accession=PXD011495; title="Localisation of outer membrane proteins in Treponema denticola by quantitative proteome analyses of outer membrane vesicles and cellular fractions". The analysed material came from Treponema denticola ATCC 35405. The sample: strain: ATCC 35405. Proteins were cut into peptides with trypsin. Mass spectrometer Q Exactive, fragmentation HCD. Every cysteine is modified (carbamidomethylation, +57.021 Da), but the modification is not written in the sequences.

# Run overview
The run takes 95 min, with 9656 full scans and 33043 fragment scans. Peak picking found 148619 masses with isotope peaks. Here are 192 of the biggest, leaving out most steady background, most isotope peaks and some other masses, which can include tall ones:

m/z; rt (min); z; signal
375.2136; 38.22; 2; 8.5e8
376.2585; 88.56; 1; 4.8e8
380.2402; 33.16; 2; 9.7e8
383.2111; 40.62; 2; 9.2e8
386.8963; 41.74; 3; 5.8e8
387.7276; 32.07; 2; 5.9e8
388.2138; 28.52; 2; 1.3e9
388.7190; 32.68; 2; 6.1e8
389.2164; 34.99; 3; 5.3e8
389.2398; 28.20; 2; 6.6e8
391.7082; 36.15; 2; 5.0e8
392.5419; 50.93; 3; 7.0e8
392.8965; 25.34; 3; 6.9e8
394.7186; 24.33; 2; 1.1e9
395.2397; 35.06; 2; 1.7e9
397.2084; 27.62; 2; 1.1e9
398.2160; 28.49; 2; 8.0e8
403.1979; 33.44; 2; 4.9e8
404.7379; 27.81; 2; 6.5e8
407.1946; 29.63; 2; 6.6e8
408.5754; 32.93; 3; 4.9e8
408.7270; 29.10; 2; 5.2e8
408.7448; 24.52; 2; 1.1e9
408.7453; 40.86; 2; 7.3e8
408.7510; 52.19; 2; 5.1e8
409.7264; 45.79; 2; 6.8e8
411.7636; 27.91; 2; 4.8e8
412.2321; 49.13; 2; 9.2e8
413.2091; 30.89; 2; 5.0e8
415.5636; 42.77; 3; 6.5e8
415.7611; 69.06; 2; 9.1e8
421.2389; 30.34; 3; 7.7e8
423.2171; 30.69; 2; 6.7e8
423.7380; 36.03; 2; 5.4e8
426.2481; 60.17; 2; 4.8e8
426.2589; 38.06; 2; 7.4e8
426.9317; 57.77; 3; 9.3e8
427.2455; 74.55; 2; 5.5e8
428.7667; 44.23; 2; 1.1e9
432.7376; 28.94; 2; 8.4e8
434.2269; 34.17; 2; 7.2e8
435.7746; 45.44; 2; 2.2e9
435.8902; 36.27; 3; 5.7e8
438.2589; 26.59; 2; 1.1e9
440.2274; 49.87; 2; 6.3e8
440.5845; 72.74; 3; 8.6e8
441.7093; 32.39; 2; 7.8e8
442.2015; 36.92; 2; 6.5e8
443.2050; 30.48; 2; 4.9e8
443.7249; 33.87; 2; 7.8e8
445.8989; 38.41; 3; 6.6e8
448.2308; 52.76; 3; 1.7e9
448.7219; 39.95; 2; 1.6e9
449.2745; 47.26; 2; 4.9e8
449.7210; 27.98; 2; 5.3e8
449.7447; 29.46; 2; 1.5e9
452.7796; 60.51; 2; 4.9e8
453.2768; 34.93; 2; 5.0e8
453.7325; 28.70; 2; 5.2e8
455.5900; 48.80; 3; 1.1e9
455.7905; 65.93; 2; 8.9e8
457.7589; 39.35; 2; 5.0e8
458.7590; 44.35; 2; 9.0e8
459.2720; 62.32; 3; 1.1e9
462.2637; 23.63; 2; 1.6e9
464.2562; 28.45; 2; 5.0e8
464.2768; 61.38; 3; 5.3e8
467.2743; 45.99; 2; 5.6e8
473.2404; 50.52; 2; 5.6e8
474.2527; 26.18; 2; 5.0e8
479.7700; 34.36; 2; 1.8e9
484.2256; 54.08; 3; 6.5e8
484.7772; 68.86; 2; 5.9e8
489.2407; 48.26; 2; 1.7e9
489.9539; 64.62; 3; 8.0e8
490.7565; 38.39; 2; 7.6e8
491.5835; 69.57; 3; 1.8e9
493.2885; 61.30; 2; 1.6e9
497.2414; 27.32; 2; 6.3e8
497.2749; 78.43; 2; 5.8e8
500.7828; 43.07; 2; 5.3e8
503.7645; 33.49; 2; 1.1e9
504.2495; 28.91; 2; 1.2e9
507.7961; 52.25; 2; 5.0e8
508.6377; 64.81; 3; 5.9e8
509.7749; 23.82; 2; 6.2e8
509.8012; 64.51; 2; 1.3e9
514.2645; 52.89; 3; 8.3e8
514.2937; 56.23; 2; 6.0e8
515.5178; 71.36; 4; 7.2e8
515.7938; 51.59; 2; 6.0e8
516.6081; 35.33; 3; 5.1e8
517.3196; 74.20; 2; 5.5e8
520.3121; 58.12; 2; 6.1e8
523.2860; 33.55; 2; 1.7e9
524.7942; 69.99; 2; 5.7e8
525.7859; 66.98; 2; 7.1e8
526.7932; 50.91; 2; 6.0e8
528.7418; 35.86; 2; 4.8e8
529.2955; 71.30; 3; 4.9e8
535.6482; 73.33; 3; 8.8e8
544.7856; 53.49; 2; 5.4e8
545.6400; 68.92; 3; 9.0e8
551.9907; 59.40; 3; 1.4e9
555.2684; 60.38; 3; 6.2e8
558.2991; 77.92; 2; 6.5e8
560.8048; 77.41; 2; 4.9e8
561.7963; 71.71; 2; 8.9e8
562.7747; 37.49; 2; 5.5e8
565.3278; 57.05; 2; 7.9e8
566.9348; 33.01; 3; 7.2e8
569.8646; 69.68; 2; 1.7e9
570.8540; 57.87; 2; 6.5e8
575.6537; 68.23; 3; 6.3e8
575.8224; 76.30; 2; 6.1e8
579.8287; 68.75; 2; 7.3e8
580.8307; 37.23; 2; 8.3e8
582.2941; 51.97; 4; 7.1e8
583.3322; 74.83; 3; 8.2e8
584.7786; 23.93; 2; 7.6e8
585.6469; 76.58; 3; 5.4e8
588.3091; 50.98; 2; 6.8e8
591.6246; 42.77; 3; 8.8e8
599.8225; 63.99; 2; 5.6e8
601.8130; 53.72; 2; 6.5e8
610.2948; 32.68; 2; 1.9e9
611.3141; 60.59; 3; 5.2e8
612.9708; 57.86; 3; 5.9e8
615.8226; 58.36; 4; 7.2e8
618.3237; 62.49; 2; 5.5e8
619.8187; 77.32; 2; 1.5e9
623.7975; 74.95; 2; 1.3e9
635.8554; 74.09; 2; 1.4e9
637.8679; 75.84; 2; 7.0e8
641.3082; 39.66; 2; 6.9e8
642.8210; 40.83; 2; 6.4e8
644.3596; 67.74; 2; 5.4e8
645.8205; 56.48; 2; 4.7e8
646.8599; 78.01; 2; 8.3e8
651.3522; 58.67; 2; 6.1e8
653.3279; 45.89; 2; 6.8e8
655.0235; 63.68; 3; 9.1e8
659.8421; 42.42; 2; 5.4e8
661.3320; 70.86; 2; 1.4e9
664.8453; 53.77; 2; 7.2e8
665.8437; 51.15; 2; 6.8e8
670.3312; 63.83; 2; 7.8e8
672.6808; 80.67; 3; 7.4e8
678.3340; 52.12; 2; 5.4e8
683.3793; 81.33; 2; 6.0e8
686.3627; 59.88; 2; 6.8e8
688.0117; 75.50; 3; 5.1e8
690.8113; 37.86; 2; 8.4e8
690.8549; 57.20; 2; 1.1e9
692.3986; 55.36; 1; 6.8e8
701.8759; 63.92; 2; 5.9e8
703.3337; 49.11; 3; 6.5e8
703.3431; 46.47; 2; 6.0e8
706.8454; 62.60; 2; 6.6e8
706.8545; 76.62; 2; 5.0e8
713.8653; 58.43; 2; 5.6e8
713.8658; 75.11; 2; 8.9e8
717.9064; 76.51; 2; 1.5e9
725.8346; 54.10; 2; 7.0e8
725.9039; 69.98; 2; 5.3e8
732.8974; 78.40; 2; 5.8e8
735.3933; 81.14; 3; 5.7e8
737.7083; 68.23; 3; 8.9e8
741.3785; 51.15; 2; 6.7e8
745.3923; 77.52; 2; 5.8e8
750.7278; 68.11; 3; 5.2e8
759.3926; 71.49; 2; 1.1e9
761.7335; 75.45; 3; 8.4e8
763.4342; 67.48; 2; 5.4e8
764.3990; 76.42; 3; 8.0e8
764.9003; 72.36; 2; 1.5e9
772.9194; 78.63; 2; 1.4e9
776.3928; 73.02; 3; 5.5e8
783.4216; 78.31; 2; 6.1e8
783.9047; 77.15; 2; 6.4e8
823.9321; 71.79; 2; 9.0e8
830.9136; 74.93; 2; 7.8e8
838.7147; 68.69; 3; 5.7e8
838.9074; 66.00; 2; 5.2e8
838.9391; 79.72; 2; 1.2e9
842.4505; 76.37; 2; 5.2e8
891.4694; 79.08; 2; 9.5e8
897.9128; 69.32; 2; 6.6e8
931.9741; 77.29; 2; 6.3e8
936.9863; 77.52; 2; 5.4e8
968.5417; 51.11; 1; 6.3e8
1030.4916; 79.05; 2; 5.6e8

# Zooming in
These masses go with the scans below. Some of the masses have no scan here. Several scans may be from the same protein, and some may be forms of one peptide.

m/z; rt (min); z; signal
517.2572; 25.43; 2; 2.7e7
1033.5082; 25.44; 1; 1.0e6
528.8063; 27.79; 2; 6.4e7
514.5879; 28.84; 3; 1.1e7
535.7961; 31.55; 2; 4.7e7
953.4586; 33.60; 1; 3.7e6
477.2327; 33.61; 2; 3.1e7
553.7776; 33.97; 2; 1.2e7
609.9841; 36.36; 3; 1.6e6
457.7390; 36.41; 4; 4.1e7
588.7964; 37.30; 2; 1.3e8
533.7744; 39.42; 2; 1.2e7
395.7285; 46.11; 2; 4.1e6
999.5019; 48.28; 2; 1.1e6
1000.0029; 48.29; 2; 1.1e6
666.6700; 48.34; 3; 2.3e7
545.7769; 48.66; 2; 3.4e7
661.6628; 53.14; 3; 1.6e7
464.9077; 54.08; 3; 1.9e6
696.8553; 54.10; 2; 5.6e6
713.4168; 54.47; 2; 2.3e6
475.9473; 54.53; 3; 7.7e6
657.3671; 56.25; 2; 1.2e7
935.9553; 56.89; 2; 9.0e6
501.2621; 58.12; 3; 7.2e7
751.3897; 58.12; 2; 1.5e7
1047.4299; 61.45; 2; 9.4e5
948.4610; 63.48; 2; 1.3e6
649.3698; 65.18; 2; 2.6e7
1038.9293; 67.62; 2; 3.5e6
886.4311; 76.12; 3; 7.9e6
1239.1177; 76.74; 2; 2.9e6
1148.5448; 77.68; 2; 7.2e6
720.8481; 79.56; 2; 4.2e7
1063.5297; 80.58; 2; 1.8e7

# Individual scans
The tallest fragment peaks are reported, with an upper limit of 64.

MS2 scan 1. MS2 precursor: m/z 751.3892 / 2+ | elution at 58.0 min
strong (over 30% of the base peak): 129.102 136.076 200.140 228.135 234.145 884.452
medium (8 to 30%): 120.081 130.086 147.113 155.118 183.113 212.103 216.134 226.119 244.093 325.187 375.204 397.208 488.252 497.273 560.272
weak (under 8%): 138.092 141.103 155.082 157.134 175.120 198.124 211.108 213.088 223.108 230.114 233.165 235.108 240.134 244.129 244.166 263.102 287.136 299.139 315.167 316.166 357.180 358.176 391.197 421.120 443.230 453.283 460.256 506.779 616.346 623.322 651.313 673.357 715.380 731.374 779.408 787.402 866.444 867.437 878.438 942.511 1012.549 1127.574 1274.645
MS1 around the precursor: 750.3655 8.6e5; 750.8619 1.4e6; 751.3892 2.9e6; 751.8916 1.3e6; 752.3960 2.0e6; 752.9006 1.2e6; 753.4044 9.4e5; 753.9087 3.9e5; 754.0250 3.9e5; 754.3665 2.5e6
Matched peaks: imm(F) at 120.081 | y1-H2O at 129.102 | y1-NH3 at 130.086 | imm(Y) at 136.076 | y1 at 147.113 | a2 at 200.140 | b2-NH3 at 211.108 | int. PN at 212.103 | y2-H2O at 216.134 | b2 at 228.135 | y2 at 234.145 | int. FD-CO at 235.108 | int. DK at 244.129 | int. FD at 263.102 | int. PNL at 325.187 | b3-NH3 at 358.176 | b3 at 375.204 | int. FDK at 391.197 | y3 at 397.208 | int. KPNL at 453.283 | int. FDKP at 488.252 | y8^2 at 506.779 | y4 at 560.272 | int. PNLYY at 651.313 | y5 at 673.357 | b6 at 715.380 | y6 at 787.402 | y7-H2O at 866.444 | y7 at 884.452 | b8 at 942.511 | y8 at 1012.549 | y9 at 1127.574 | y10 at 1274.645
Putative IDs:
#1 NLFDKPNLYYSK (99%)
Source protein: TldD/PmbA family protein (TDE_1293, Q73N62)

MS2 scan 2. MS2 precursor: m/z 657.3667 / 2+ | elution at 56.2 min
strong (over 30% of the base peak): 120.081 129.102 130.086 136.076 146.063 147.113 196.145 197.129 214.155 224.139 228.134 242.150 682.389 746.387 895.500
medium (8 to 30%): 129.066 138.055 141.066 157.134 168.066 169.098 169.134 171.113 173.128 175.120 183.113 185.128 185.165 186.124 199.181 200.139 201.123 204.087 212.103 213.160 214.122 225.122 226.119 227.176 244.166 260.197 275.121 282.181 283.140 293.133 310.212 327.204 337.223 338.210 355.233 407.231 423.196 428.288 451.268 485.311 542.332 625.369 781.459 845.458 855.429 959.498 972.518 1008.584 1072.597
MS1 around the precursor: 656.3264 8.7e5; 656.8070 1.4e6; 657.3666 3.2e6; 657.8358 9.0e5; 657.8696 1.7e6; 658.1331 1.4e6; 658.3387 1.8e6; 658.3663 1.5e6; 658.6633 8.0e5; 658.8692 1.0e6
Matched peaks: y1-H2O at 129.102 | y1-NH3 at 130.086 | y1 at 147.113 | int. GGP at 212.103 | a2 at 214.155 | b2-H2O at 224.139 | b2-NH3 at 225.122 | int. GPA at 226.119 | b2 at 242.150 | y2 at 260.197 | int. PAI at 282.181 | int. GGPA at 283.140 | int. INV at 327.204 | b3-H2O at 337.223 | b3-NH3 at 338.210 | b3 at 355.233 | y4 at 428.288 | b4-H2O at 451.268 | y5 at 485.311 | y6 at 542.332 | b6 at 625.369 | y8-CH4SO at 682.389 | y8 at 746.387 | y9-CH4SO at 781.459 | y9 at 845.458 | y10-CH4SO at 895.500 | y10 at 959.498 | y11-CH4SO at 1008.584
Putative IDs:
#1 QLINVGM[Oxidation]GGPAIK (99%)
Source protein: TldD/PmbA family protein (TDE_1293, Q73N62)

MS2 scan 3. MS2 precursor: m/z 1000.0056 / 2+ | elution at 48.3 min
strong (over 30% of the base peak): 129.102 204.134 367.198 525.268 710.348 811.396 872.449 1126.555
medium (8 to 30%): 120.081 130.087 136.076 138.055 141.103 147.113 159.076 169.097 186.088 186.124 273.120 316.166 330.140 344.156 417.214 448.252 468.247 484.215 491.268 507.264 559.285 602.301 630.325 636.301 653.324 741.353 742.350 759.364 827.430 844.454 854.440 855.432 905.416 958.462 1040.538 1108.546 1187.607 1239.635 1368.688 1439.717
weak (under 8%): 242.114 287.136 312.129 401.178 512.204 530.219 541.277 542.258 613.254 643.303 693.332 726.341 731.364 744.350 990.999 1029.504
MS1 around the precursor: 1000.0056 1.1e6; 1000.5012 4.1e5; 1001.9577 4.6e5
Matched peaks: imm(F) at 120.081 | y1-H2O at 129.102 | y1-NH3 at 130.087 | imm(Y) at 136.076 | int. PA-CO at 141.103 | y1 at 147.113 | int. TG at 159.076 | int. PA at 169.097 | int. GQ at 186.088 | y2-H2O at 186.124 | y2 at 204.134 | int. SGQ at 273.120 | int. TGQ at 287.136 | int. PAF at 316.166 | int. GSGQ at 330.140 | int. SGQA at 344.156 | y3 at 367.198 | int. PAFT at 417.214 | y4 at 468.247 | y5 at 525.268 | b6-H2O at 541.277 | b6-NH3 at 542.258 | b6 at 559.285 | b7 at 630.325 | y6-NH3 at 636.301 | y6 at 653.324 | y7 at 710.348 | a8 at 731.364 | b8-H2O at 741.353 | b8-H2O 13C at 742.350 | b8 at 759.364 | y8 at 811.396 | a9 at 844.454 | b9-H2O at 854.440 | b9 at 872.449 | y9 at 958.462 | y10 at 1029.504 | b11 at 1040.538 | y11-H2O at 1108.546 | y11 at 1126.555 | b12 at 1187.607 | y12 at 1239.635 | y13 at 1368.688 | y14 at 1439.717
Putative IDs:
#1 KTGSGQAELPAFTGQGTYGK via the M+1 peak (99%)
Source protein: TldD/PmbA family protein (TDE_1293, Q73N62)

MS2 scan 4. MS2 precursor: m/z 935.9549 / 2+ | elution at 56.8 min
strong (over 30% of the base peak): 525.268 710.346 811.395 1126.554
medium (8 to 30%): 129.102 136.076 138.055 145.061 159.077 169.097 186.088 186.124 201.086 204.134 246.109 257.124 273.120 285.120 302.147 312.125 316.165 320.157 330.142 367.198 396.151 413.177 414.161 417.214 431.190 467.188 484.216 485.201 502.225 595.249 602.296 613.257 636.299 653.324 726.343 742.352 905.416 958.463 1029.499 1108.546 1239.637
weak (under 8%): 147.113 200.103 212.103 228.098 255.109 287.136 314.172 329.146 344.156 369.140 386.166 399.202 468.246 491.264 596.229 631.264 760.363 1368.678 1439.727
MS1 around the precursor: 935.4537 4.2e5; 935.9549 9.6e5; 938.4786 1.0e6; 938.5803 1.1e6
Matched peaks: y1-H2O at 129.102 | imm(Y) at 136.076 | int. GS at 145.061 | y1 at 147.113 | b2 at 159.077 | int. PA at 169.097 | int. GQ at 186.088 | y2-H2O at 186.124 | int. QA at 200.103 | int. AE at 201.086 | y2 at 204.134 | b3-H2O at 228.098 | b3 at 246.109 | int. SGQ-H2O at 255.109 | int. GQA at 257.124 | int. SGQ at 273.120 | b4-H2O at 285.120 | int. TGQ at 287.136 | int. AEL at 314.172 | int. PAF at 316.165 | int. QAE at 329.146 | int. GSGQ at 330.142 | int. SGQA at 344.156 | y3 at 367.198 | int. GQAE at 386.166 | b5-H2O at 413.177 | b5-NH3 at 414.161 | int. PAFT at 417.214 | b5 at 431.190 | y4 at 468.246 | b6-H2O at 484.216 | b6-NH3 at 485.201 | b6 at 502.225 | y5 at 525.268 | int. PAFTGQ at 602.296 | b7-H2O at 613.257 | b7 at 631.264 | y6-NH3 at 636.299 | y6 at 653.324 | y7 at 710.346 | b8-H2O at 726.343 | y8 at 811.395 | y9 at 958.463 | y10 at 1029.499 | y11-H2O at 1108.546 | y11 at 1126.554 | y12 at 1239.637 | y13 at 1368.678 | y14 at 1439.727
Putative IDs:
#1 TGSGQAELPAFTGQGTYGK via the M+1 peak (99%)
Source protein: TldD/PmbA family protein (TDE_1293, Q73N62)

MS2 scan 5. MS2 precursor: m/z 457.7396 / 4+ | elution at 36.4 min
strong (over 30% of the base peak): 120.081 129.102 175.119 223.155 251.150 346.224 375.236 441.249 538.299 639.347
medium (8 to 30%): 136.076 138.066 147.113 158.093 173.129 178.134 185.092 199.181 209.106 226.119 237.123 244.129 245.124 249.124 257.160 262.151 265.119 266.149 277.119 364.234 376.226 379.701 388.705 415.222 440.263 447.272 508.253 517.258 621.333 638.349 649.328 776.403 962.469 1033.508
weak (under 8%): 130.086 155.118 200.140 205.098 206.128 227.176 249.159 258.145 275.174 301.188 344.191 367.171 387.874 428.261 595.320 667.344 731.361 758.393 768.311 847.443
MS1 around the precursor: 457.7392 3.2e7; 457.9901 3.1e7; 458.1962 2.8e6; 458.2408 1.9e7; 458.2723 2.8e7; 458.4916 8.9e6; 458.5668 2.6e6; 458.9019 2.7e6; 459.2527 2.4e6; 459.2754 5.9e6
Matched peaks: imm(Y) at 136.076 | y1-NH3 at 158.093 | y1 at 175.119 | int. LI-CO at 199.181 | int. KA at 200.140 | int. AH at 209.106 | a2 at 223.155 | int. LI at 227.176 | int. TY-CO at 237.123 | int. DK at 244.129 | y2-NH3 at 245.124 | b2 at 251.150 | y2 at 262.151 | int. TY at 265.119 | b3-H2O at 346.224 | b3 at 364.234 | y3 at 375.236 | y6-H2O^2 at 379.701 | y10^3 at 387.874 | y6^2 at 388.705 | y7-H2O^2 at 415.222 | b4-H2O at 447.272 | y9-H2O^2 at 508.253 | y9^2 at 517.258 | y4 at 538.299 | y5-H2O at 621.333 | y5 at 639.347 | b6-H2O at 649.328 | b6 at 667.344 | y6-H2O at 758.393 | y6 at 776.403 | y7 at 847.443 | y8 at 962.469 | y9 at 1033.508
Putative IDs:
#1 HLITSDKADAHTYISR (99%)
Source protein: TldD/PmbA family protein (TDE_1293, Q73N62)

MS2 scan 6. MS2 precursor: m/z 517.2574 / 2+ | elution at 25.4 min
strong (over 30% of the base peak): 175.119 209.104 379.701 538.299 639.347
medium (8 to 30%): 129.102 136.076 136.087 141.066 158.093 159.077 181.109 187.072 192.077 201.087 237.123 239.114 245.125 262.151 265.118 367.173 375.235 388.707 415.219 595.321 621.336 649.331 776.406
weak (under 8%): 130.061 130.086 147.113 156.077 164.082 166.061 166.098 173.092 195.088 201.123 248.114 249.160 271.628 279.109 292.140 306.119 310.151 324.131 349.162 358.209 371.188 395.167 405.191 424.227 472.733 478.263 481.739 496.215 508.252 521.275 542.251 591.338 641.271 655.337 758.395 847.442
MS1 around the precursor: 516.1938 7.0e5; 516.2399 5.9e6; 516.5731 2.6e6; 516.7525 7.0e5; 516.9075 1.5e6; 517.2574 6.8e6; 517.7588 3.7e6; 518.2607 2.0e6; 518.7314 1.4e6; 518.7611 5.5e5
Against scan 5, this peptide measures about 794.43 Da lighter. Recurring here: scan 5's y1, y2, y3, y4, y5, y6, y6^2 and y7.
Matched peaks: imm(Y) at 136.076 | y1-NH3 at 158.093 | a2 at 159.077 | y1 at 175.119 | int. AH-CO at 181.109 | b2 at 187.072 | int. IS at 201.123 | int. AH at 209.104 | int. TY-CO at 237.123 | int. HT at 239.114 | y2-NH3 at 245.125 | y2 at 262.151 | int. TY at 265.118 | int. AHT-H2O at 292.140 | int. AHT at 310.151 | int. DAH at 324.131 | y3-NH3 at 358.209 | a4 at 367.173 | y3 at 375.235 | y6-H2O^2 at 379.701 | y6^2 at 388.707 | b4 at 395.167 | y7-H2O^2 at 415.219 | y7^2 at 424.227 | y8-H2O^2 at 472.733 | y8^2 at 481.739 | b5 at 496.215 | p-H2O^2 at 508.252 | y4-NH3 at 521.275 | y4 at 538.299 | y5-H2O at 621.336 | y5 at 639.347 | b6-H2O at 641.271 | y6-H2O at 758.395 | y6 at 776.406 | y7 at 847.442
Putative IDs:
#1 ADAHTYISR (99%)
Source protein: TldD/PmbA family protein (TDE_1293, Q73N62)

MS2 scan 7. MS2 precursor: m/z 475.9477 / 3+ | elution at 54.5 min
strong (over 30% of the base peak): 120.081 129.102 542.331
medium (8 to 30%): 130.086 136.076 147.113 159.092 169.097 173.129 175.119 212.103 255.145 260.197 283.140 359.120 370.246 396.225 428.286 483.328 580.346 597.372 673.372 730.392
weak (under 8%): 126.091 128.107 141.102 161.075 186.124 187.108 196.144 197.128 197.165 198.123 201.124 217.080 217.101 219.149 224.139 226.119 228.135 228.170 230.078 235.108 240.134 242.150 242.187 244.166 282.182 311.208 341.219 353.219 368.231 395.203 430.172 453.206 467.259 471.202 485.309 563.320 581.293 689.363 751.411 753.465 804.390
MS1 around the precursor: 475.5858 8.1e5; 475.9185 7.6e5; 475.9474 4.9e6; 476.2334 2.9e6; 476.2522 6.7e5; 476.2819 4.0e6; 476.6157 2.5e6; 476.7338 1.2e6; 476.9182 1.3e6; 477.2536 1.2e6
Compared with scan 2, this peptide measures about 112.10 Da heavier. The peaks in common include that scan's y1, y2, y4, y5 and y6.
Matched peaks: b2-H2O^2 at 120.081 | y1-H2O at 129.102 | y1-NH3 at 130.086 | int. PA-CO at 141.102 | y1 at 147.113 | int. PA at 169.097 | int. GGP at 212.103 | int. GPA at 226.119 | int. IN at 228.135 | b2-NH3 at 240.134 | int. QL at 242.150 | y2-H2O at 242.187 | y2 at 260.197 | int. PAI at 282.182 | int. GGPA at 283.140 | int. LIN at 341.219 | b3-NH3 at 353.219 | b7-H2O^2 at 368.231 | b3 at 370.246 | y4 at 428.286 | b4 at 483.328 | y5 at 485.309 | y6 at 542.331 | b5-NH3 at 580.346 | b5 at 597.372 | y7 at 673.372 | y8 at 730.392 | b7 at 753.465
Putative IDs:
#1 KQLINVGMGGPAIK (99%)
Source protein: TldD/PmbA family protein (TDE_1293, Q73N62)

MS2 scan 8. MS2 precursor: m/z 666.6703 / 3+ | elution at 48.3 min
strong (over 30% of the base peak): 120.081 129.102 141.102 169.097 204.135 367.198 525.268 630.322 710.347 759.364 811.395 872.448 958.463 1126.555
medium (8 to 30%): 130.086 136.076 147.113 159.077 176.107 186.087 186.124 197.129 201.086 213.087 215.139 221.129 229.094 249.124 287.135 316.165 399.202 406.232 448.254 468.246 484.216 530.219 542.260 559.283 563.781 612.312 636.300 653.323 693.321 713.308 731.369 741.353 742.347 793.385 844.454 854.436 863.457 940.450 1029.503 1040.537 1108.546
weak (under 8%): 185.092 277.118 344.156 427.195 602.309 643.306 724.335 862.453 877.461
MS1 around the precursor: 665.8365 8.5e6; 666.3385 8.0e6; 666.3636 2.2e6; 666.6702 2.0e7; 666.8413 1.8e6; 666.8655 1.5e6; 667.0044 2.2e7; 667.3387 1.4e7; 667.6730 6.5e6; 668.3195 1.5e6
Matched peaks: imm(F) at 120.081 | y1-H2O at 129.102 | y1-NH3 at 130.086 | imm(Y) at 136.076 | int. PA-CO at 141.102 | y1 at 147.113 | int. TG at 159.077 | int. PA at 169.097 | int. GQ at 186.087 | y2-H2O at 186.124 | int. AE at 201.086 | y2 at 204.135 | int. FT-CO at 221.129 | int. FT at 249.124 | int. TGQ at 287.135 | int. PAF at 316.165 | int. SGQA at 344.156 | y3 at 367.198 | y4 at 468.246 | y5 at 525.268 | b6-NH3 at 542.260 | b6 at 559.283 | y11^2 at 563.781 | b7-H2O at 612.312 | b7 at 630.322 | y6-NH3 at 636.300 | y6 at 653.323 | y7-NH3 at 693.321 | y7 at 710.347 | a8 at 731.369 | b8-H2O at 741.353 | b8 at 759.364 | y8-H2O at 793.385 | y8 at 811.395 | a9 at 844.454 | b9-H2O at 854.436 | b9 at 872.448 | y9-H2O at 940.450 | y9 at 958.463 | y10 at 1029.503 | b11 at 1040.537 | y11-H2O at 1108.546 | y11 at 1126.555
Putative IDs:
#1 KTGSGQAELPAFTGQGTYGK (99%)
Source protein: TldD/PmbA family protein (TDE_1293, Q73N62)

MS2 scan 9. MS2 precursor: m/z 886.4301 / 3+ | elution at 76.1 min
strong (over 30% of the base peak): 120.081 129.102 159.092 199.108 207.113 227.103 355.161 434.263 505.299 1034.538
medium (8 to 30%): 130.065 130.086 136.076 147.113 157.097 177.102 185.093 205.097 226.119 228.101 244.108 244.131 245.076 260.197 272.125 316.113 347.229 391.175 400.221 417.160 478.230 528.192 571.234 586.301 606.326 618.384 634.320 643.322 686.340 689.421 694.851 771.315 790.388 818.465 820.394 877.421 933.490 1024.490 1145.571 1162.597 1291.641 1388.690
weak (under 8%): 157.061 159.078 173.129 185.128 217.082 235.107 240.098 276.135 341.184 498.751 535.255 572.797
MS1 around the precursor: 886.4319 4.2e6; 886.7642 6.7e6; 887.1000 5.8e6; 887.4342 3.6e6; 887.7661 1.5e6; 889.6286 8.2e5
Matched peaks: imm(F) at 120.081 | y1-H2O at 129.102 | y1-NH3 at 130.086 | y1 at 147.113 | int. GV at 157.097 | int. AS at 159.078 | imm(W) at 159.092 | int. GF-CO at 177.102 | int. SP at 185.093 | int. AI at 185.128 | int. PE-CO at 199.108 | int. GF at 205.097 | a2 at 207.113 | int. TD at 217.082 | int. PE at 227.103 | b2 at 235.107 | int. WG at 244.108 | int. KD at 244.131 | int. DE at 245.076 | y2 at 260.197 | int. DGV at 272.125 | int. GFA at 276.135 | int. DEA at 316.113 | y3 at 347.229 | int. PEQ at 355.161 | int. WGF at 391.175 | int. KDGV at 400.221 | int. TDEA at 417.160 | y4 at 434.263 | b4 at 478.230 | y5 at 505.299 | b5 at 535.255 | int. PEQTD at 571.234 | y11-H2O^2 at 572.797 | a6 at 606.326 | y6 at 618.384 | b6 at 634.320 | y13-NH3^2 at 686.340 | y7 at 689.421 | y13^2 at 694.851 | y8 at 818.465 | b7 at 820.394 | b8 at 877.421 | y9 at 933.490 | b9 at 1024.490 | y10 at 1034.538 | y11-NH3 at 1145.571 | y11 at 1162.597 | y12 at 1291.641 | y13 at 1388.690
Putative IDs:
#1 SFKDGVWGFASSPEQTDEAIASSIK (99%)
Source protein: TldD/PmbA family protein (TDE_1293, Q73N62)

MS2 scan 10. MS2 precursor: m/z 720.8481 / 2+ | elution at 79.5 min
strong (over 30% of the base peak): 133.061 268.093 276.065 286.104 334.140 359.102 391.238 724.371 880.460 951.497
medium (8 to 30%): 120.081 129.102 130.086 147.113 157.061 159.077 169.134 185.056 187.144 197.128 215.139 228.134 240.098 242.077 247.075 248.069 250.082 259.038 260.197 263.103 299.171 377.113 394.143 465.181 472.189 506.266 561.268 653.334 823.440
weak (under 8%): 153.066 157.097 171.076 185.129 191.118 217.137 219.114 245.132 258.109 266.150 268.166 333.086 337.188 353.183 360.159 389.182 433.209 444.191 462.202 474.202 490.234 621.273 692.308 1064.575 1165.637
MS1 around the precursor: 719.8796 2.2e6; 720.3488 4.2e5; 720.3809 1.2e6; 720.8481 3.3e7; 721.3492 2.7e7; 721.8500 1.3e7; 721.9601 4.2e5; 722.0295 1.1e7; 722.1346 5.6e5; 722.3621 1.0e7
Matched peaks: imm(F) at 120.081 | y1-H2O at 129.102 | y1-NH3 at 130.086 | y1 at 147.113 | int. AGV at 228.134 | a2 at 248.069 | y2 at 260.197 | b2 at 276.065 | int. AGVA at 299.171 | int. AFD at 334.140 | b3-H2O at 359.102 | int. DML at 360.159 | b3 at 377.113 | y3 at 391.238 | int. FDM at 394.143 | int. VAFD at 433.209 | int. AFDM at 465.181 | b4-H2O at 472.189 | y4 at 506.266 | y5 at 653.334 | y6 at 724.371 | y7 at 823.440 | y8 at 880.460 | y9 at 951.497 | y10 at 1064.575 | y11 at 1165.637
Putative IDs:
#1 DCTIAGVAFDMLK (99%)
Source protein: TldD/PmbA family protein (TDE_1293, Q73N62)

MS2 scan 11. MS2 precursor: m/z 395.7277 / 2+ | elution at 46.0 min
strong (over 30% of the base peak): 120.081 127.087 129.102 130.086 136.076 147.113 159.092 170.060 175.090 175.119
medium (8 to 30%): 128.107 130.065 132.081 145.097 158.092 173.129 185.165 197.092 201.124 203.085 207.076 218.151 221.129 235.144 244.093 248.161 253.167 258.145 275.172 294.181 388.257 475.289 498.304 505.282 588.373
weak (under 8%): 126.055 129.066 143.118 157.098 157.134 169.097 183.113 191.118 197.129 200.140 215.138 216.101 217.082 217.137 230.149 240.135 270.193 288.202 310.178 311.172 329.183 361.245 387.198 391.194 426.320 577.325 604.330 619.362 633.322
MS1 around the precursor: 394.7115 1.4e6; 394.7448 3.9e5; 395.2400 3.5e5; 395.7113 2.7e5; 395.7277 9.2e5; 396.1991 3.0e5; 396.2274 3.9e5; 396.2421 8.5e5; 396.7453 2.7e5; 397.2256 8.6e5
Matched peaks: imm(F) at 120.081 | a1 at 127.087 | y1-H2O at 129.102 | y1-NH3 at 130.086 | y1 at 147.113 | y5^2 at 275.172 | y2 at 294.181 | y6-NH3^2 at 310.178
Putative IDs:
#1 [Delta:H(2)C(2)]-QSAAIFK (40%)
Source protein: TldD/PmbA family protein (TDE_1293, Q73N62), if the peptide is right

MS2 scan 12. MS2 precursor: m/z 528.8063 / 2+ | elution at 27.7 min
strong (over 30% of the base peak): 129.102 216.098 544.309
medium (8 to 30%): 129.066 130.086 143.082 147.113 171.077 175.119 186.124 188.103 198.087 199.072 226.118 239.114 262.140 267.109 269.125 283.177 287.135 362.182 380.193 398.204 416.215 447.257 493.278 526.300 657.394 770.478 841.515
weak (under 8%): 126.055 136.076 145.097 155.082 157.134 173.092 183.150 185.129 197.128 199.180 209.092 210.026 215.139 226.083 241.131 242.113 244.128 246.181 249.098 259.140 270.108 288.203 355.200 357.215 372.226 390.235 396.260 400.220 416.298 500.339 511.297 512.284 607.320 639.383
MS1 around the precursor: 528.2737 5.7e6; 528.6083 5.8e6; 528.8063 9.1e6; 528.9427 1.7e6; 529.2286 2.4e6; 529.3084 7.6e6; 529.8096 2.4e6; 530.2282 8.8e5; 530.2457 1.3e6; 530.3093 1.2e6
Matched peaks: y1-H2O at 129.102 | y1-NH3 at 130.086 | int. TA-CO at 145.097 | y1 at 147.113 | int. PG at 155.082 | int. AI-CO at 157.134 | int. TA at 173.092 | int. AI at 185.129 | int. GK at 186.124 | a2 at 188.103 | b2-H2O at 198.087 | b2-NH3 at 199.072 | b2 at 216.098 | y2-H2O at 244.128 | a3 at 259.140 | y2 at 262.140 | b3-H2O at 269.125 | b3-NH3 at 270.108 | int. PGK at 283.177 | b3 at 287.135 | y3-H2O at 372.226 | y3 at 390.235 | int. LPGK at 396.260 | int. PGKD at 398.204 | b4 at 400.220 | y4 at 447.257 | y5-H2O at 526.300 | y5 at 544.309 | y6-H2O at 639.383 | y6 at 657.394 | y7 at 770.478 | y8 at 841.515
Putative IDs:
#1 NTAILPGKDK (99%)
Source protein: TldD/PmbA family protein (TDE_1293, Q73N62)

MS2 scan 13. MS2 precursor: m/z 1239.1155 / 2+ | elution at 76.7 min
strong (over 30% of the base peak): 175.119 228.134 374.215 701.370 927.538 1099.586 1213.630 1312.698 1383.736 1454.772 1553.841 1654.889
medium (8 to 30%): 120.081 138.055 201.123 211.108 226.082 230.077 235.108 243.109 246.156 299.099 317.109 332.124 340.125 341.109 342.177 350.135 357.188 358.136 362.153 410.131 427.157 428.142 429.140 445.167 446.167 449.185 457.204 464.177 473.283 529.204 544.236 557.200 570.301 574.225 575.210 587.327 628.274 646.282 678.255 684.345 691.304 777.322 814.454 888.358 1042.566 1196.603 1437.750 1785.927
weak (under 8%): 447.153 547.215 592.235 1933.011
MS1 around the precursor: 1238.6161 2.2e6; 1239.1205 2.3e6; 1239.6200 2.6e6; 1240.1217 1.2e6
Matched peaks: imm(F) at 120.081 | y1 at 175.119 | int. TV at 201.123 | b2-NH3 at 211.108 | b2 at 228.134 | int. ND at 230.077 | int. SF at 235.108 | int. QN at 243.109 | y2 at 246.156 | int. NDS-H2O at 299.099 | int. NDS at 317.109 | int. DSF-H2O at 332.124 | b3 at 342.177 | int. DSF at 350.135 | y3-NH3 at 357.188 | int. QND at 358.136 | y3 at 374.215 | int. QNDS at 445.167 | b4 at 457.204 | int. NDSF at 464.177 | y4 at 473.283 | b5 at 544.236 | y5-NH3 at 570.301 | y5 at 587.327 | y6-NH3 at 684.345 | b6 at 691.304 | y6 at 701.370 | y7 at 814.454 | y8 at 927.538 | y9 at 1042.566 | y10 at 1099.586 | y11-NH3 at 1196.603 | y11 at 1213.630 | y12 at 1312.698 | y13 at 1383.736 | y14-NH3 at 1437.750 | y14 at 1454.772 | y15 at 1553.841 | y16 at 1654.889 | y17 at 1785.927 | y18 at 1933.011
Putative IDs:
#1 VQNDSFMTVAAVNGDLINNVQAR via the M+1 peak (99%)
Source protein: TldD/PmbA family protein (TDE_1293, Q73N62)

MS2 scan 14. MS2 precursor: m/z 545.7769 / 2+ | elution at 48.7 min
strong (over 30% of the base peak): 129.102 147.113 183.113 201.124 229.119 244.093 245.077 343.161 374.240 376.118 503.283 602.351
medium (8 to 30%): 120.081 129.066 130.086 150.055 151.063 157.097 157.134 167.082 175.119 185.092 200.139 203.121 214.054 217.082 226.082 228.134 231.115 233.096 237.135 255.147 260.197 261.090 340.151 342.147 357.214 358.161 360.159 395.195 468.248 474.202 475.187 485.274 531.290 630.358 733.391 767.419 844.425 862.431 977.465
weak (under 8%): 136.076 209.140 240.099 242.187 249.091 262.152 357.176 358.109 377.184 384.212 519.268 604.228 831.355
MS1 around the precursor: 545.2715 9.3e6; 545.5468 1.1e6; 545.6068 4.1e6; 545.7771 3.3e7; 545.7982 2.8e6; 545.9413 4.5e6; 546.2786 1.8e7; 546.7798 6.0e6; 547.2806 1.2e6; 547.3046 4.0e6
Matched peaks: y1-H2O at 129.102 | y1-NH3 at 130.086 | y1 at 147.113 | int. NL-CO at 200.139 | a2 at 201.124 | int. MV-CO at 203.121 | int. DE-CO at 217.082 | int. EN-H2O at 226.082 | int. NL at 228.134 | b2 at 229.119 | int. MV at 231.115 | int. EM-CO at 233.096 | y2-H2O at 242.187 | int. EN at 244.093 | int. DE at 245.077 | y2 at 260.197 | int. EM at 261.090 | b3-H2O at 340.151 | int. EMV-H2O at 342.147 | int. VEN at 343.161 | int. ENL at 357.176 | y3-NH3 at 357.214 | int. DEM-H2O at 358.109 | b3 at 358.161 | int. EMV at 360.159 | y3 at 374.240 | int. DEM at 376.118 | int. MVEN at 474.202 | int. DEMV at 475.187 | y4-H2O at 485.274 | y4 at 503.283 | y5 at 602.351 | y6 at 733.391 | b7 at 831.355 | y7-H2O at 844.425 | y7 at 862.431 | y8 at 977.465
Putative IDs:
#1 IDEMVENLK (99%)
Source protein: TldD/PmbA family protein (TDE_1293, Q73N62)

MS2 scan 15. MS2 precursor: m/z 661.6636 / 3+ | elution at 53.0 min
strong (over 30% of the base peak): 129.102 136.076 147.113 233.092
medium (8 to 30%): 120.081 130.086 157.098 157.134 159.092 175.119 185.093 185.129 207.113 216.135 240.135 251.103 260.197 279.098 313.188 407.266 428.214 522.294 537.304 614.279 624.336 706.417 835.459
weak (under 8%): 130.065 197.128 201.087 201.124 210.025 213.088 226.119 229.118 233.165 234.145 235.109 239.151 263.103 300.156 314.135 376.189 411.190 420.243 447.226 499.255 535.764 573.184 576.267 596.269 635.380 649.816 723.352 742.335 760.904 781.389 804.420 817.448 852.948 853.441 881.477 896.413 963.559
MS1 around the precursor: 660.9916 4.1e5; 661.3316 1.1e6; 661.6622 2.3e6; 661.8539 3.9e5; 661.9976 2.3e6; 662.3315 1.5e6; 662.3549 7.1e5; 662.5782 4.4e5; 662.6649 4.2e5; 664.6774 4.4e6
Matched peaks: imm(F) at 120.081 | y1-H2O at 129.102 | y1-NH3 at 130.086 | imm(Y) at 136.076 | y1 at 147.113 | int. PS-CO at 157.098 | int. AI-CO at 157.134 | int. PS at 185.093 | int. AI at 185.129 | int. EA at 201.087 | int. ID-CO at 201.124 | int. DP at 213.088 | int. SK at 216.135 | int. ID at 229.118 | int. DF-CO at 235.109 | a2 at 251.103 | y2 at 260.197 | int. DF at 263.103 | b2 at 279.098 | int. AID at 300.156 | int. PSK at 313.188 | int. IDF at 376.189 | y3 at 407.266 | int. DPSK at 428.214 | int. AIDF at 447.226 | int. PSKDA at 499.255 | y4 at 522.294 | y9-H2O^2 at 537.304 | int. PSKDAD at 614.279 | y5 at 635.380 | y6 at 706.417 | y13^2 at 760.904 | y14^2 at 804.420 | y7-H2O at 817.448 | y7 at 835.459 | y15^2 at 852.948 | y8 at 963.559
Putative IDs:
#1 YDPSKDADQKEAIDFIK (99%)
Source protein: TldD/PmbA family protein (TDE_1293, Q73N62)

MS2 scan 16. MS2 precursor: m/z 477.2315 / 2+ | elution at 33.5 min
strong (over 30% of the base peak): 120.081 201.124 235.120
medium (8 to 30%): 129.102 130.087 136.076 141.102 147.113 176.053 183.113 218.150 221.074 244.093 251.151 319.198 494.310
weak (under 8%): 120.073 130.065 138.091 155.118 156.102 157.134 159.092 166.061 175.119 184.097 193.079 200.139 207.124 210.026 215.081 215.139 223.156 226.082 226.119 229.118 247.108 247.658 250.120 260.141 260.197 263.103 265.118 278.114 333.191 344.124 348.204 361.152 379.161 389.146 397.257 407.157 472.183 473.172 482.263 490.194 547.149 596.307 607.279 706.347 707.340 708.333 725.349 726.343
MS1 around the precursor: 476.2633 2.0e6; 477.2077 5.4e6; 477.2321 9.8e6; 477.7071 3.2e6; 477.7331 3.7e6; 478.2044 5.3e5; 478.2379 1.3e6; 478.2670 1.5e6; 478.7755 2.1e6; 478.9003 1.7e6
Matched peaks: y1-H2O at 129.102 | y1-NH3 at 130.087 | imm(Y) at 136.076 | y1 at 147.113 | y2-H2O at 200.139 | a2 at 201.124 | y2 at 218.150 | b2 at 229.118 | y3 at 319.198 | int. NYT-H2O at 361.152 | int. NYT at 379.161 | int. ENY-H2O at 389.146 | int. ENY at 407.157 | y4 at 482.263 | y5 at 596.307 | y6-H2O at 707.340 | y6 at 725.349
Putative IDs:
#1 DLENYTAK (95%)
Source protein: TldD/PmbA family protein (TDE_1293, Q73N62)

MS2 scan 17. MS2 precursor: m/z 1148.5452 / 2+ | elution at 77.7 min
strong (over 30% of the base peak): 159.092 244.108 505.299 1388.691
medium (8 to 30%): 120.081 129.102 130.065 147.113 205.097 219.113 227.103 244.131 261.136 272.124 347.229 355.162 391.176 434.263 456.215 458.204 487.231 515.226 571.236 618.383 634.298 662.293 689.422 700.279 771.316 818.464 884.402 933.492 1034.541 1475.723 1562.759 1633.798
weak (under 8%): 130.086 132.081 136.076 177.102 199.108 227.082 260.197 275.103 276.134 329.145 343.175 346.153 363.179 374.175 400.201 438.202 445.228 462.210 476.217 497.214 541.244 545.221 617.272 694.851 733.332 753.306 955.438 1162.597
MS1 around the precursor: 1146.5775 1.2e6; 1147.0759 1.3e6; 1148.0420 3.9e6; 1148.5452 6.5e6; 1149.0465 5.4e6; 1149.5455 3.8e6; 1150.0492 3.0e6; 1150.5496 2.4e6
Matched peaks: imm(F) at 120.081 | y1-H2O at 129.102 | y1-NH3 at 130.086 | y1 at 147.113 | imm(W) at 159.092 | int. GF-CO at 177.102 | int. PE-CO at 199.108 | int. GF at 205.097 | int. FA at 219.113 | int. PE at 227.103 | int. WG at 244.108 | a3 at 244.131 | y2 at 260.197 | b3 at 272.124 | int. GFA at 276.134 | int. GVW at 343.175 | y3 at 347.229 | int. PEQ at 355.162 | int. WGF at 391.176 | int. GVWG at 400.201 | y4 at 434.263 | b4 at 458.204 | a5 at 487.231 | b5-H2O at 497.214 | y5 at 505.299 | b5 at 515.226 | int. PEQTD at 571.236 | y6 at 618.383 | a6 at 634.298 | b6 at 662.293 | y7 at 689.422 | y13^2 at 694.851 | int. PEQTDE at 700.279 | b7 at 733.332 | y8 at 818.464 | y9 at 933.492 | y10 at 1034.541 | y11 at 1162.597 | y13 at 1388.691 | y14 at 1475.723 | y15 at 1562.759 | y16 at 1633.798
Putative IDs:
#1 DGVWGFASSPEQTDEAIASSIK via the M+1 peak (99%)
Source protein: TldD/PmbA family protein (TDE_1293, Q73N62)

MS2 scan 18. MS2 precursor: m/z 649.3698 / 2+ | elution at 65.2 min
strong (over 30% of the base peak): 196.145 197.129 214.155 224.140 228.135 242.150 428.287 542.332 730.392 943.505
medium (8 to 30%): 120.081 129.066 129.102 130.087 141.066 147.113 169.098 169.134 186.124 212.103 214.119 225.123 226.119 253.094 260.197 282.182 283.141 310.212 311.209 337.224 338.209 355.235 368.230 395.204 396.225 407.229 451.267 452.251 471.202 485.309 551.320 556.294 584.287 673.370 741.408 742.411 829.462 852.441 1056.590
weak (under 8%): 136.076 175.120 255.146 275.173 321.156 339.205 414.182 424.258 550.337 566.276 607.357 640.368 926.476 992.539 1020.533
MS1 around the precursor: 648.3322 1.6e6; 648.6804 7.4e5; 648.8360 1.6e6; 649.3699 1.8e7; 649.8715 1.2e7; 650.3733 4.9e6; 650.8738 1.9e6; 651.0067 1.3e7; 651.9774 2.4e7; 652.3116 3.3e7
Against scan 2, the neutral mass is about 15.99 Da lighter. Recurring here: that scan's b2, b3, y1, y2, y4, y5 and y6. Moved by the same mass: scan 2's y8 to 730.392, y9 to 829.462, y10 to 943.505.
Matched peaks: y1-H2O at 129.102 | y1-NH3 at 130.087 | y1 at 147.113 | int. PA at 169.098 | int. NV-CO at 186.124 | int. GGP at 212.103 | int. NV at 214.119 | a2 at 214.155 | b2-H2O at 224.140 | b2-NH3 at 225.123 | int. GPA at 226.119 | int. IN at 228.135 | b2 at 242.150 | y2 at 260.197 | int. PAI at 282.182 | int. GGPA at 283.141 | b3-H2O at 337.224 | b3-NH3 at 338.209 | int. GPAI at 339.205 | b3 at 355.235 | y4 at 428.287 | b4-H2O at 451.267 | b4-NH3 at 452.251 | y5 at 485.309 | y6 at 542.332 | b5-H2O at 550.337 | b5-NH3 at 551.320 | b6-H2O at 607.357 | p-H2O^2 at 640.368 | y7 at 673.370 | y8 at 730.392 | y9 at 829.462 | b9-H2O at 852.441 | y10-NH3 at 926.476 | y10 at 943.505 | b11-H2O at 1020.533 | y11 at 1056.590
Putative IDs:
#1 QLINVGMGGPAIK (99%)
Source protein: TldD/PmbA family protein (TDE_1293, Q73N62)

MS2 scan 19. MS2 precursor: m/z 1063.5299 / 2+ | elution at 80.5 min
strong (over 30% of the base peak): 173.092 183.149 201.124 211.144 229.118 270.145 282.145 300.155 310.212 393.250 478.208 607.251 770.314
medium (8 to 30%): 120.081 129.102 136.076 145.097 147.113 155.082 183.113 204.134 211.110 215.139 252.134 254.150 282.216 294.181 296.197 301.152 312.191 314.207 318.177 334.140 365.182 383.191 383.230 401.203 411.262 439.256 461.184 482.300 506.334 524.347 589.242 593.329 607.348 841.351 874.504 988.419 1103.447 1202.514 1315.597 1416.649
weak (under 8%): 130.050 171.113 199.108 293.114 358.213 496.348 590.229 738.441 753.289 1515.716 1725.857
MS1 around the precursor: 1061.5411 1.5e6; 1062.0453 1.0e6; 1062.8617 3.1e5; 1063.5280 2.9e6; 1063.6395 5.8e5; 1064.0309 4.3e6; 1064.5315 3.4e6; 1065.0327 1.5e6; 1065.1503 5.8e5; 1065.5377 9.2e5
Matched peaks: imm(F) at 120.081 | y1-H2O at 129.102 | imm(Y) at 136.076 | int. AT-CO at 145.097 | y1 at 147.113 | int. AT-H2O at 155.082 | int. VA at 171.113 | int. AT at 173.092 | int. PL-CO at 183.149 | int. TP at 199.108 | a2 at 201.124 | y2 at 204.134 | b2-H2O at 211.110 | int. PL at 211.144 | int. TL at 215.139 | b2 at 229.118 | int. ATP-H2O at 252.134 | int. ATP at 270.145 | b3-H2O at 282.145 | int. YE at 293.114 | int. TPL-H2O at 294.181 | int. LVT-H2O at 296.197 | b3 at 300.155 | y3-NH3 at 301.152 | int. PLV at 310.212 | int. TPL at 312.191 | int. LVT at 314.207 | y3 at 318.177 | int. DFA at 334.140 | b4-H2O at 383.191 | int. ATPL at 383.230 | b4 at 401.203 | int. TPLV at 411.262 | y4-NH3 at 461.184 | y4 at 478.208 | int. PLVTL at 524.347 | y5-H2O at 589.242 | y5-NH3 at 590.229 | b6-H2O at 593.329 | y5 at 607.251 | y6-NH3 at 753.289 | y6 at 770.314 | y7 at 841.351 | y8 at 988.419 | y9 at 1103.447 | y10 at 1202.514 | y11 at 1315.597 | y12 at 1416.649 | y13 at 1515.716 | y15 at 1725.857
Putative IDs:
#1 EVATPLVTLVDFAYECNGK (99%)
Source protein: TldD/PmbA family protein (TDE_1293, Q73N62)

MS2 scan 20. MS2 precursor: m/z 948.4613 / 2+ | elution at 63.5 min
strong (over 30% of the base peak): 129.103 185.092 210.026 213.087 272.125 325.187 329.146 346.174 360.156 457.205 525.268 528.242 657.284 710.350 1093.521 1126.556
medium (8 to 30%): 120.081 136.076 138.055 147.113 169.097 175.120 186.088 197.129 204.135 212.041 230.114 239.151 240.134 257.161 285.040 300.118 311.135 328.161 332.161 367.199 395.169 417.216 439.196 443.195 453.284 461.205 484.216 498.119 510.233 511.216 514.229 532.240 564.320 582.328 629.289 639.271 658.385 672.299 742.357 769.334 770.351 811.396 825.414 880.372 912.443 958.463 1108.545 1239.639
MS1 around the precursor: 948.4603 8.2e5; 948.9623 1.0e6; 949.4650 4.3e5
Against scan 8, the neutral mass is about 102.08 Da lighter. Shared peaks include scan 8's y1, y2, y3, y5, y7, y8, y9 and y11. Shifted by that mass: scan 8's b6 to 457.205 (b5 here), b7 to 528.242 (b6 here), b8 to 657.284 (b7 here).
Matched peaks: imm(F) at 120.081 | y1-H2O at 129.103 | imm(Y) at 136.076 | y1 at 147.113 | int. PA at 169.097 | b2 at 185.092 | int. GQ at 186.088 | y2 at 204.135 | b3 at 272.125 | b4-H2O at 311.135 | b4 at 329.146 | y3 at 367.199 | int. PAFT at 417.216 | b5-H2O at 439.196 | b5 at 457.205 | b6-H2O at 510.233 | b6-NH3 at 511.216 | y5 at 525.268 | b6 at 528.242 | a7 at 629.289 | b7-H2O at 639.271 | b7 at 657.284 | y7 at 710.350 | y8 at 811.396 | y9 at 958.463 | y11-H2O at 1108.545 | y11 at 1126.556 | y12 at 1239.639
Putative IDs:
#1 [Delta:H(2)C(2)]-TGSGQAELPAFTGQGTYGK (90%)
Source protein: TldD/PmbA family protein (TDE_1293, Q73N62)

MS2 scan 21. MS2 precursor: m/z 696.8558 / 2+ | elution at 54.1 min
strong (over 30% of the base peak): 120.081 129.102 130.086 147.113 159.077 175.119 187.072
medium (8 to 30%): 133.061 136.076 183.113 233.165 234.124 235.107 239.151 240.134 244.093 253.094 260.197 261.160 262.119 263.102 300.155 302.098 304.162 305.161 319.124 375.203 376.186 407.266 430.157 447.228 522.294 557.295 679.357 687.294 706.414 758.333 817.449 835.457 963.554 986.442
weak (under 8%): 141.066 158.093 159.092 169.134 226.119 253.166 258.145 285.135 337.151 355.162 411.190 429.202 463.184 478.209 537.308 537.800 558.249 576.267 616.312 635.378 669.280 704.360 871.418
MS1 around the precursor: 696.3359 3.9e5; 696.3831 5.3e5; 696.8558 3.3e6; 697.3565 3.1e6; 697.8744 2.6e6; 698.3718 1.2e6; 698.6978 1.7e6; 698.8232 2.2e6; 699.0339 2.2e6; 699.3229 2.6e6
Relative to scan 15, this peptide measures about 590.27 Da lighter. Shared peaks include scan 15's y1, y2, y3, y4, y5, y6, y7 and y8.
Matched peaks: imm(F) at 120.081 | y1-H2O at 129.102 | y1-NH3 at 130.086 | y1 at 147.113 | a2 at 159.077 | b2 at 187.072 | int. FI-CO at 233.165 | int. DF-CO at 235.107 | int. KE-H2O at 240.134 | int. DQ at 244.093 | int. KE at 258.145 | y2 at 260.197 | int. FI at 261.160 | int. DF at 263.102 | int. AID at 300.155 | b3 at 302.098 | int. IDF at 376.186 | y3 at 407.266 | int. EAID at 429.202 | b4 at 430.157 | y4 at 522.294 | y9-H2O^2 at 537.308 | y9-NH3^2 at 537.800 | b5 at 558.249 | y5 at 635.378 | b6-H2O at 669.280 | b6 at 687.294 | y6 at 706.414 | b7 at 758.333 | y7-H2O at 817.449 | y7 at 835.457 | b8 at 871.418 | y8 at 963.554 | b9 at 986.442
Putative IDs:
#1 DADQKEAIDFIK (99%)
Source protein: TldD/PmbA family protein (TDE_1293, Q73N62)

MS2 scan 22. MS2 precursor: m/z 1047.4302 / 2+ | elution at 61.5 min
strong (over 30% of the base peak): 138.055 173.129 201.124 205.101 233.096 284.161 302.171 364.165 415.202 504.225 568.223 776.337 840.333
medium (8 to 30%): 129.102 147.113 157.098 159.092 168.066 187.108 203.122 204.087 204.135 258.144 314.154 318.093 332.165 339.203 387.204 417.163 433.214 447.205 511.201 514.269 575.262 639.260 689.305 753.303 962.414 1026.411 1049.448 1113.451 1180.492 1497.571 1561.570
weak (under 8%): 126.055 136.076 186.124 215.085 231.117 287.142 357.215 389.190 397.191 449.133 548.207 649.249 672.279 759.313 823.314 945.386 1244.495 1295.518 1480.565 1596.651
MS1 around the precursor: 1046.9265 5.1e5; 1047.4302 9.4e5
Matched peaks: y1-H2O at 129.102 | y1 at 147.113 | imm(W) at 159.092 | a2 at 173.129 | y2-H2O at 186.124 | y2-NH3 at 187.108 | b2 at 201.124 | int. MV-CO at 203.122 | y2 at 204.135 | int. TM-CO at 205.101 | int. TM-H2O at 215.085 | int. MV at 231.117 | int. TM at 233.096 | b3-H2O at 284.161 | b3 at 302.171 | int. VTM-H2O at 314.154 | int. SDD at 318.093 | int. VTM at 332.165 | y3 at 364.165 | b4-H2O at 415.202 | int. VSDD at 417.163 | b4 at 433.214 | y4-CH4SO at 447.205 | int. SDDM at 449.133 | y5-CH4SO at 504.225 | y4 at 511.201 | b5-H2O at 514.269 | y5 at 568.223 | y6-CH4SO at 575.262 | y6 at 639.260 | y7-CH4SO at 689.305 | y7 at 753.303 | y8-CH4SO at 776.337 | y8-NH3 at 823.314 | y8 at 840.333 | y9-CH4SO at 962.414 | y9 at 1026.411 | y10-CH4SO at 1049.448 | y10 at 1113.451 | y11-CH4SO at 1180.492 | y11 at 1244.495 | y12-CH4SO at 1295.518 | y14-CH4SO at 1497.571 | y14 at 1561.570 | y15-CH4SO at 1596.651
Putative IDs:
#1 TVTMVSDDMSWSNAGM[Oxidation]CGK via the M+1 peak (99%)
Source protein: TldD/PmbA family protein (TDE_1293, Q73N62)

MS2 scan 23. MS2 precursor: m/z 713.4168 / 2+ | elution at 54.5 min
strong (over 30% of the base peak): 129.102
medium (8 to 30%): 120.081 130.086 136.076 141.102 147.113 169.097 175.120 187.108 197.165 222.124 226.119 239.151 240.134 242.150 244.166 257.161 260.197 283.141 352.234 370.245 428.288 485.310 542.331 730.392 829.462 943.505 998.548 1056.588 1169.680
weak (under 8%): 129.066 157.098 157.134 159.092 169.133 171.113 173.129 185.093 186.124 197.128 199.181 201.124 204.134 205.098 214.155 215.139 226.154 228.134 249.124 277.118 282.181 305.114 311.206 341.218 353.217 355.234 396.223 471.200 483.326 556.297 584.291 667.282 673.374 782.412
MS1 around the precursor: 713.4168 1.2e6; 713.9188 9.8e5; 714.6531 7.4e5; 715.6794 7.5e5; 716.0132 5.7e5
The same neutral mass as scan 7, at another charge and at about the same time. Shared peaks include that scan's b4, y1, y2, y4, y5, y6, y7 and y8.
Matched peaks: y1-H2O at 129.102 | y1-NH3 at 130.086 | int. PA-CO at 141.102 | y1 at 147.113 | int. VG at 157.098 | int. PA at 169.097 | int. QL-CO at 214.155 | int. GPA at 226.119 | int. IN at 228.134 | b2-H2O at 239.151 | b2-NH3 at 240.134 | int. QL at 242.150 | b2 at 257.161 | y2 at 260.197 | int. PAI at 282.181 | int. GGPA at 283.141 | int. LIN at 341.218 | b3-H2O at 352.234 | b3-NH3 at 353.217 | int. QLI at 355.234 | b3 at 370.245 | y4 at 428.288 | b4 at 483.326 | y5 at 485.310 | y6 at 542.331 | y7 at 673.374 | y8 at 730.392 | y9 at 829.462 | y10 at 943.505 | b10 at 998.548 | y11 at 1056.588 | y12 at 1169.680
Putative IDs:
#1 KQLINVGMGGPAIK (99%)
Source protein: TldD/PmbA family protein (TDE_1293, Q73N62)

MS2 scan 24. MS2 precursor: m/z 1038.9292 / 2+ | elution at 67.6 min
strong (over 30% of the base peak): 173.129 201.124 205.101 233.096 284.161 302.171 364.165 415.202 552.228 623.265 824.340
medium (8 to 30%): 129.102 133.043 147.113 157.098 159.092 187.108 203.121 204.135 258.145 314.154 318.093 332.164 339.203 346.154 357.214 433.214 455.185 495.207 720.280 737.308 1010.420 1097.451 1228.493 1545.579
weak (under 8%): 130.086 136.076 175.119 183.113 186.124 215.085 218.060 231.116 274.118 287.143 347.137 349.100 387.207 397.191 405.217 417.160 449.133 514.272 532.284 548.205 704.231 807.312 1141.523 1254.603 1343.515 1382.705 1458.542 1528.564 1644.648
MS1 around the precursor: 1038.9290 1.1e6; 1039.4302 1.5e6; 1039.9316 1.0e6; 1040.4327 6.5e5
Matched peaks: y1-H2O at 129.102 | y1-NH3 at 130.086 | imm(C(cam)) at 133.043 | y1 at 147.113 | imm(W) at 159.092 | a2 at 173.129 | b2-H2O at 183.113 | y2-H2O at 186.124 | y2-NH3 at 187.108 | b2 at 201.124 | int. MV-CO at 203.121 | y2 at 204.135 | int. TM-CO at 205.101 | int. TM-H2O at 215.085 | int. CG at 218.060 | int. MV at 231.116 | int. TM at 233.096 | int. SW at 274.118 | b3-H2O at 284.161 | b3 at 302.171 | int. VTM-H2O at 314.154 | int. SDD at 318.093 | int. VTM at 332.164 | y3-H2O at 346.154 | y3-NH3 at 347.137 | int. GMC at 349.100 | y3 at 364.165 | a4 at 405.217 | b4-H2O at 415.202 | int. VSDD at 417.160 | b4 at 433.214 | int. SDDM at 449.133 | y4 at 495.207 | b5-H2O at 514.272 | b5 at 532.284 | y5 at 552.228 | y6 at 623.265 | y7-NH3 at 720.280 | y7 at 737.308 | y8-NH3 at 807.312 | y8 at 824.340 | y9 at 1010.420 | y10 at 1097.451 | y11 at 1228.493 | y12 at 1343.515 | y13 at 1458.542 | y14-NH3 at 1528.564 | y14 at 1545.579 | y15 at 1644.648
Putative IDs:
#1 TVTMVSDDMSWSNAGMCGK (99%)
Source protein: TldD/PmbA family protein (TDE_1293, Q73N62)

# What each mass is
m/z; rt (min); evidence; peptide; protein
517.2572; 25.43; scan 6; ADAHTYISR; TldD/PmbA family protein (Q73N62)
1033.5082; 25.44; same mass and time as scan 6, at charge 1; ADAHTYISR; TldD/PmbA family protein (Q73N62)
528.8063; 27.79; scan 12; NTAILPGKDK; TldD/PmbA family protein (Q73N62)
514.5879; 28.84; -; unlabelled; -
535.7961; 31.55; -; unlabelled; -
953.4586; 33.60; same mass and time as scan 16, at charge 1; DLENYTAK; TldD/PmbA family protein (Q73N62)
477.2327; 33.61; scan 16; DLENYTAK; TldD/PmbA family protein (Q73N62)
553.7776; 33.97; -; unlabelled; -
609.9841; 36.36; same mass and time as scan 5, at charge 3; HLITSDKADAHTYISR; TldD/PmbA family protein (Q73N62)
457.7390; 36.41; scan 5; HLITSDKADAHTYISR; TldD/PmbA family protein (Q73N62)
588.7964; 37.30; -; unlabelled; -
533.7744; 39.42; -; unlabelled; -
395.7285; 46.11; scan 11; [Delta:H(2)C(2)]-QSAAIFK (only a guess); TldD/PmbA family protein (Q73N62), if the peptide is right
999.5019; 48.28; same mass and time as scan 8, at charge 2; KTGSGQAELPAFTGQGTYGK; TldD/PmbA family protein (Q73N62)
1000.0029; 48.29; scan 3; KTGSGQAELPAFTGQGTYGK via the M+1 peak; TldD/PmbA family protein (Q73N62)
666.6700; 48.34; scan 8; KTGSGQAELPAFTGQGTYGK; TldD/PmbA family protein (Q73N62)
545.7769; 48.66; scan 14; IDEMVENLK; TldD/PmbA family protein (Q73N62)
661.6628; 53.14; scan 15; YDPSKDADQKEAIDFIK; TldD/PmbA family protein (Q73N62)
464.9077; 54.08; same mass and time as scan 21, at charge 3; DADQKEAIDFIK; TldD/PmbA family protein (Q73N62)
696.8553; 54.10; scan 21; DADQKEAIDFIK; TldD/PmbA family protein (Q73N62)
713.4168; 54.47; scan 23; KQLINVGMGGPAIK; TldD/PmbA family protein (Q73N62)
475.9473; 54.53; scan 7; KQLINVGMGGPAIK; TldD/PmbA family protein (Q73N62)
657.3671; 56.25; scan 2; QLINVGM[Oxidation]GGPAIK; TldD/PmbA family protein (Q73N62)
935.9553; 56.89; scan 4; TGSGQAELPAFTGQGTYGK via the M+1 peak; TldD/PmbA family protein (Q73N62)
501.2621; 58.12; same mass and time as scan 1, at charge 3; NLFDKPNLYYSK; TldD/PmbA family protein (Q73N62)
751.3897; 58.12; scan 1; NLFDKPNLYYSK; TldD/PmbA family protein (Q73N62)
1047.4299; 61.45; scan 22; TVTMVSDDMSWSNAGM[Oxidation]CGK via the M+1 peak; TldD/PmbA family protein (Q73N62)
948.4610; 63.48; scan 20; [Delta:H(2)C(2)]-TGSGQAELPAFTGQGTYGK; TldD/PmbA family protein (Q73N62)
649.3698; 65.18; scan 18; QLINVGMGGPAIK; TldD/PmbA family protein (Q73N62)
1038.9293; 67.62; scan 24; TVTMVSDDMSWSNAGMCGK; TldD/PmbA family protein (Q73N62)
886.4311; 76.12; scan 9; SFKDGVWGFASSPEQTDEAIASSIK; TldD/PmbA family protein (Q73N62)
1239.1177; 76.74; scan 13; VQNDSFMTVAAVNGDLINNVQAR via the M+1 peak; TldD/PmbA family protein (Q73N62)
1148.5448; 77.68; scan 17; DGVWGFASSPEQTDEAIASSIK via the M+1 peak; TldD/PmbA family protein (Q73N62)
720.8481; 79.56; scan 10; DCTIAGVAFDMLK; TldD/PmbA family protein (Q73N62)
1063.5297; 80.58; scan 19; EVATPLVTLVDFAYECNGK; TldD/PmbA family protein (Q73N62)

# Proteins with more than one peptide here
- Scans 1, 2, 3, 4, 5, 6, 7, 8, 9, 10, 12, 13, 14, 15, 16, 17, 18, 19, 20, 21, 22, 23 and 24: 18 peptides of TldD/PmbA family protein (TDE_1293, Q73N62). These scans cover residues 21-43, 51-75, 87-131, 151-166, 196-216, 268-286, 348-357 and 406-451 of its 460 residues. Scan 11 may belong here too.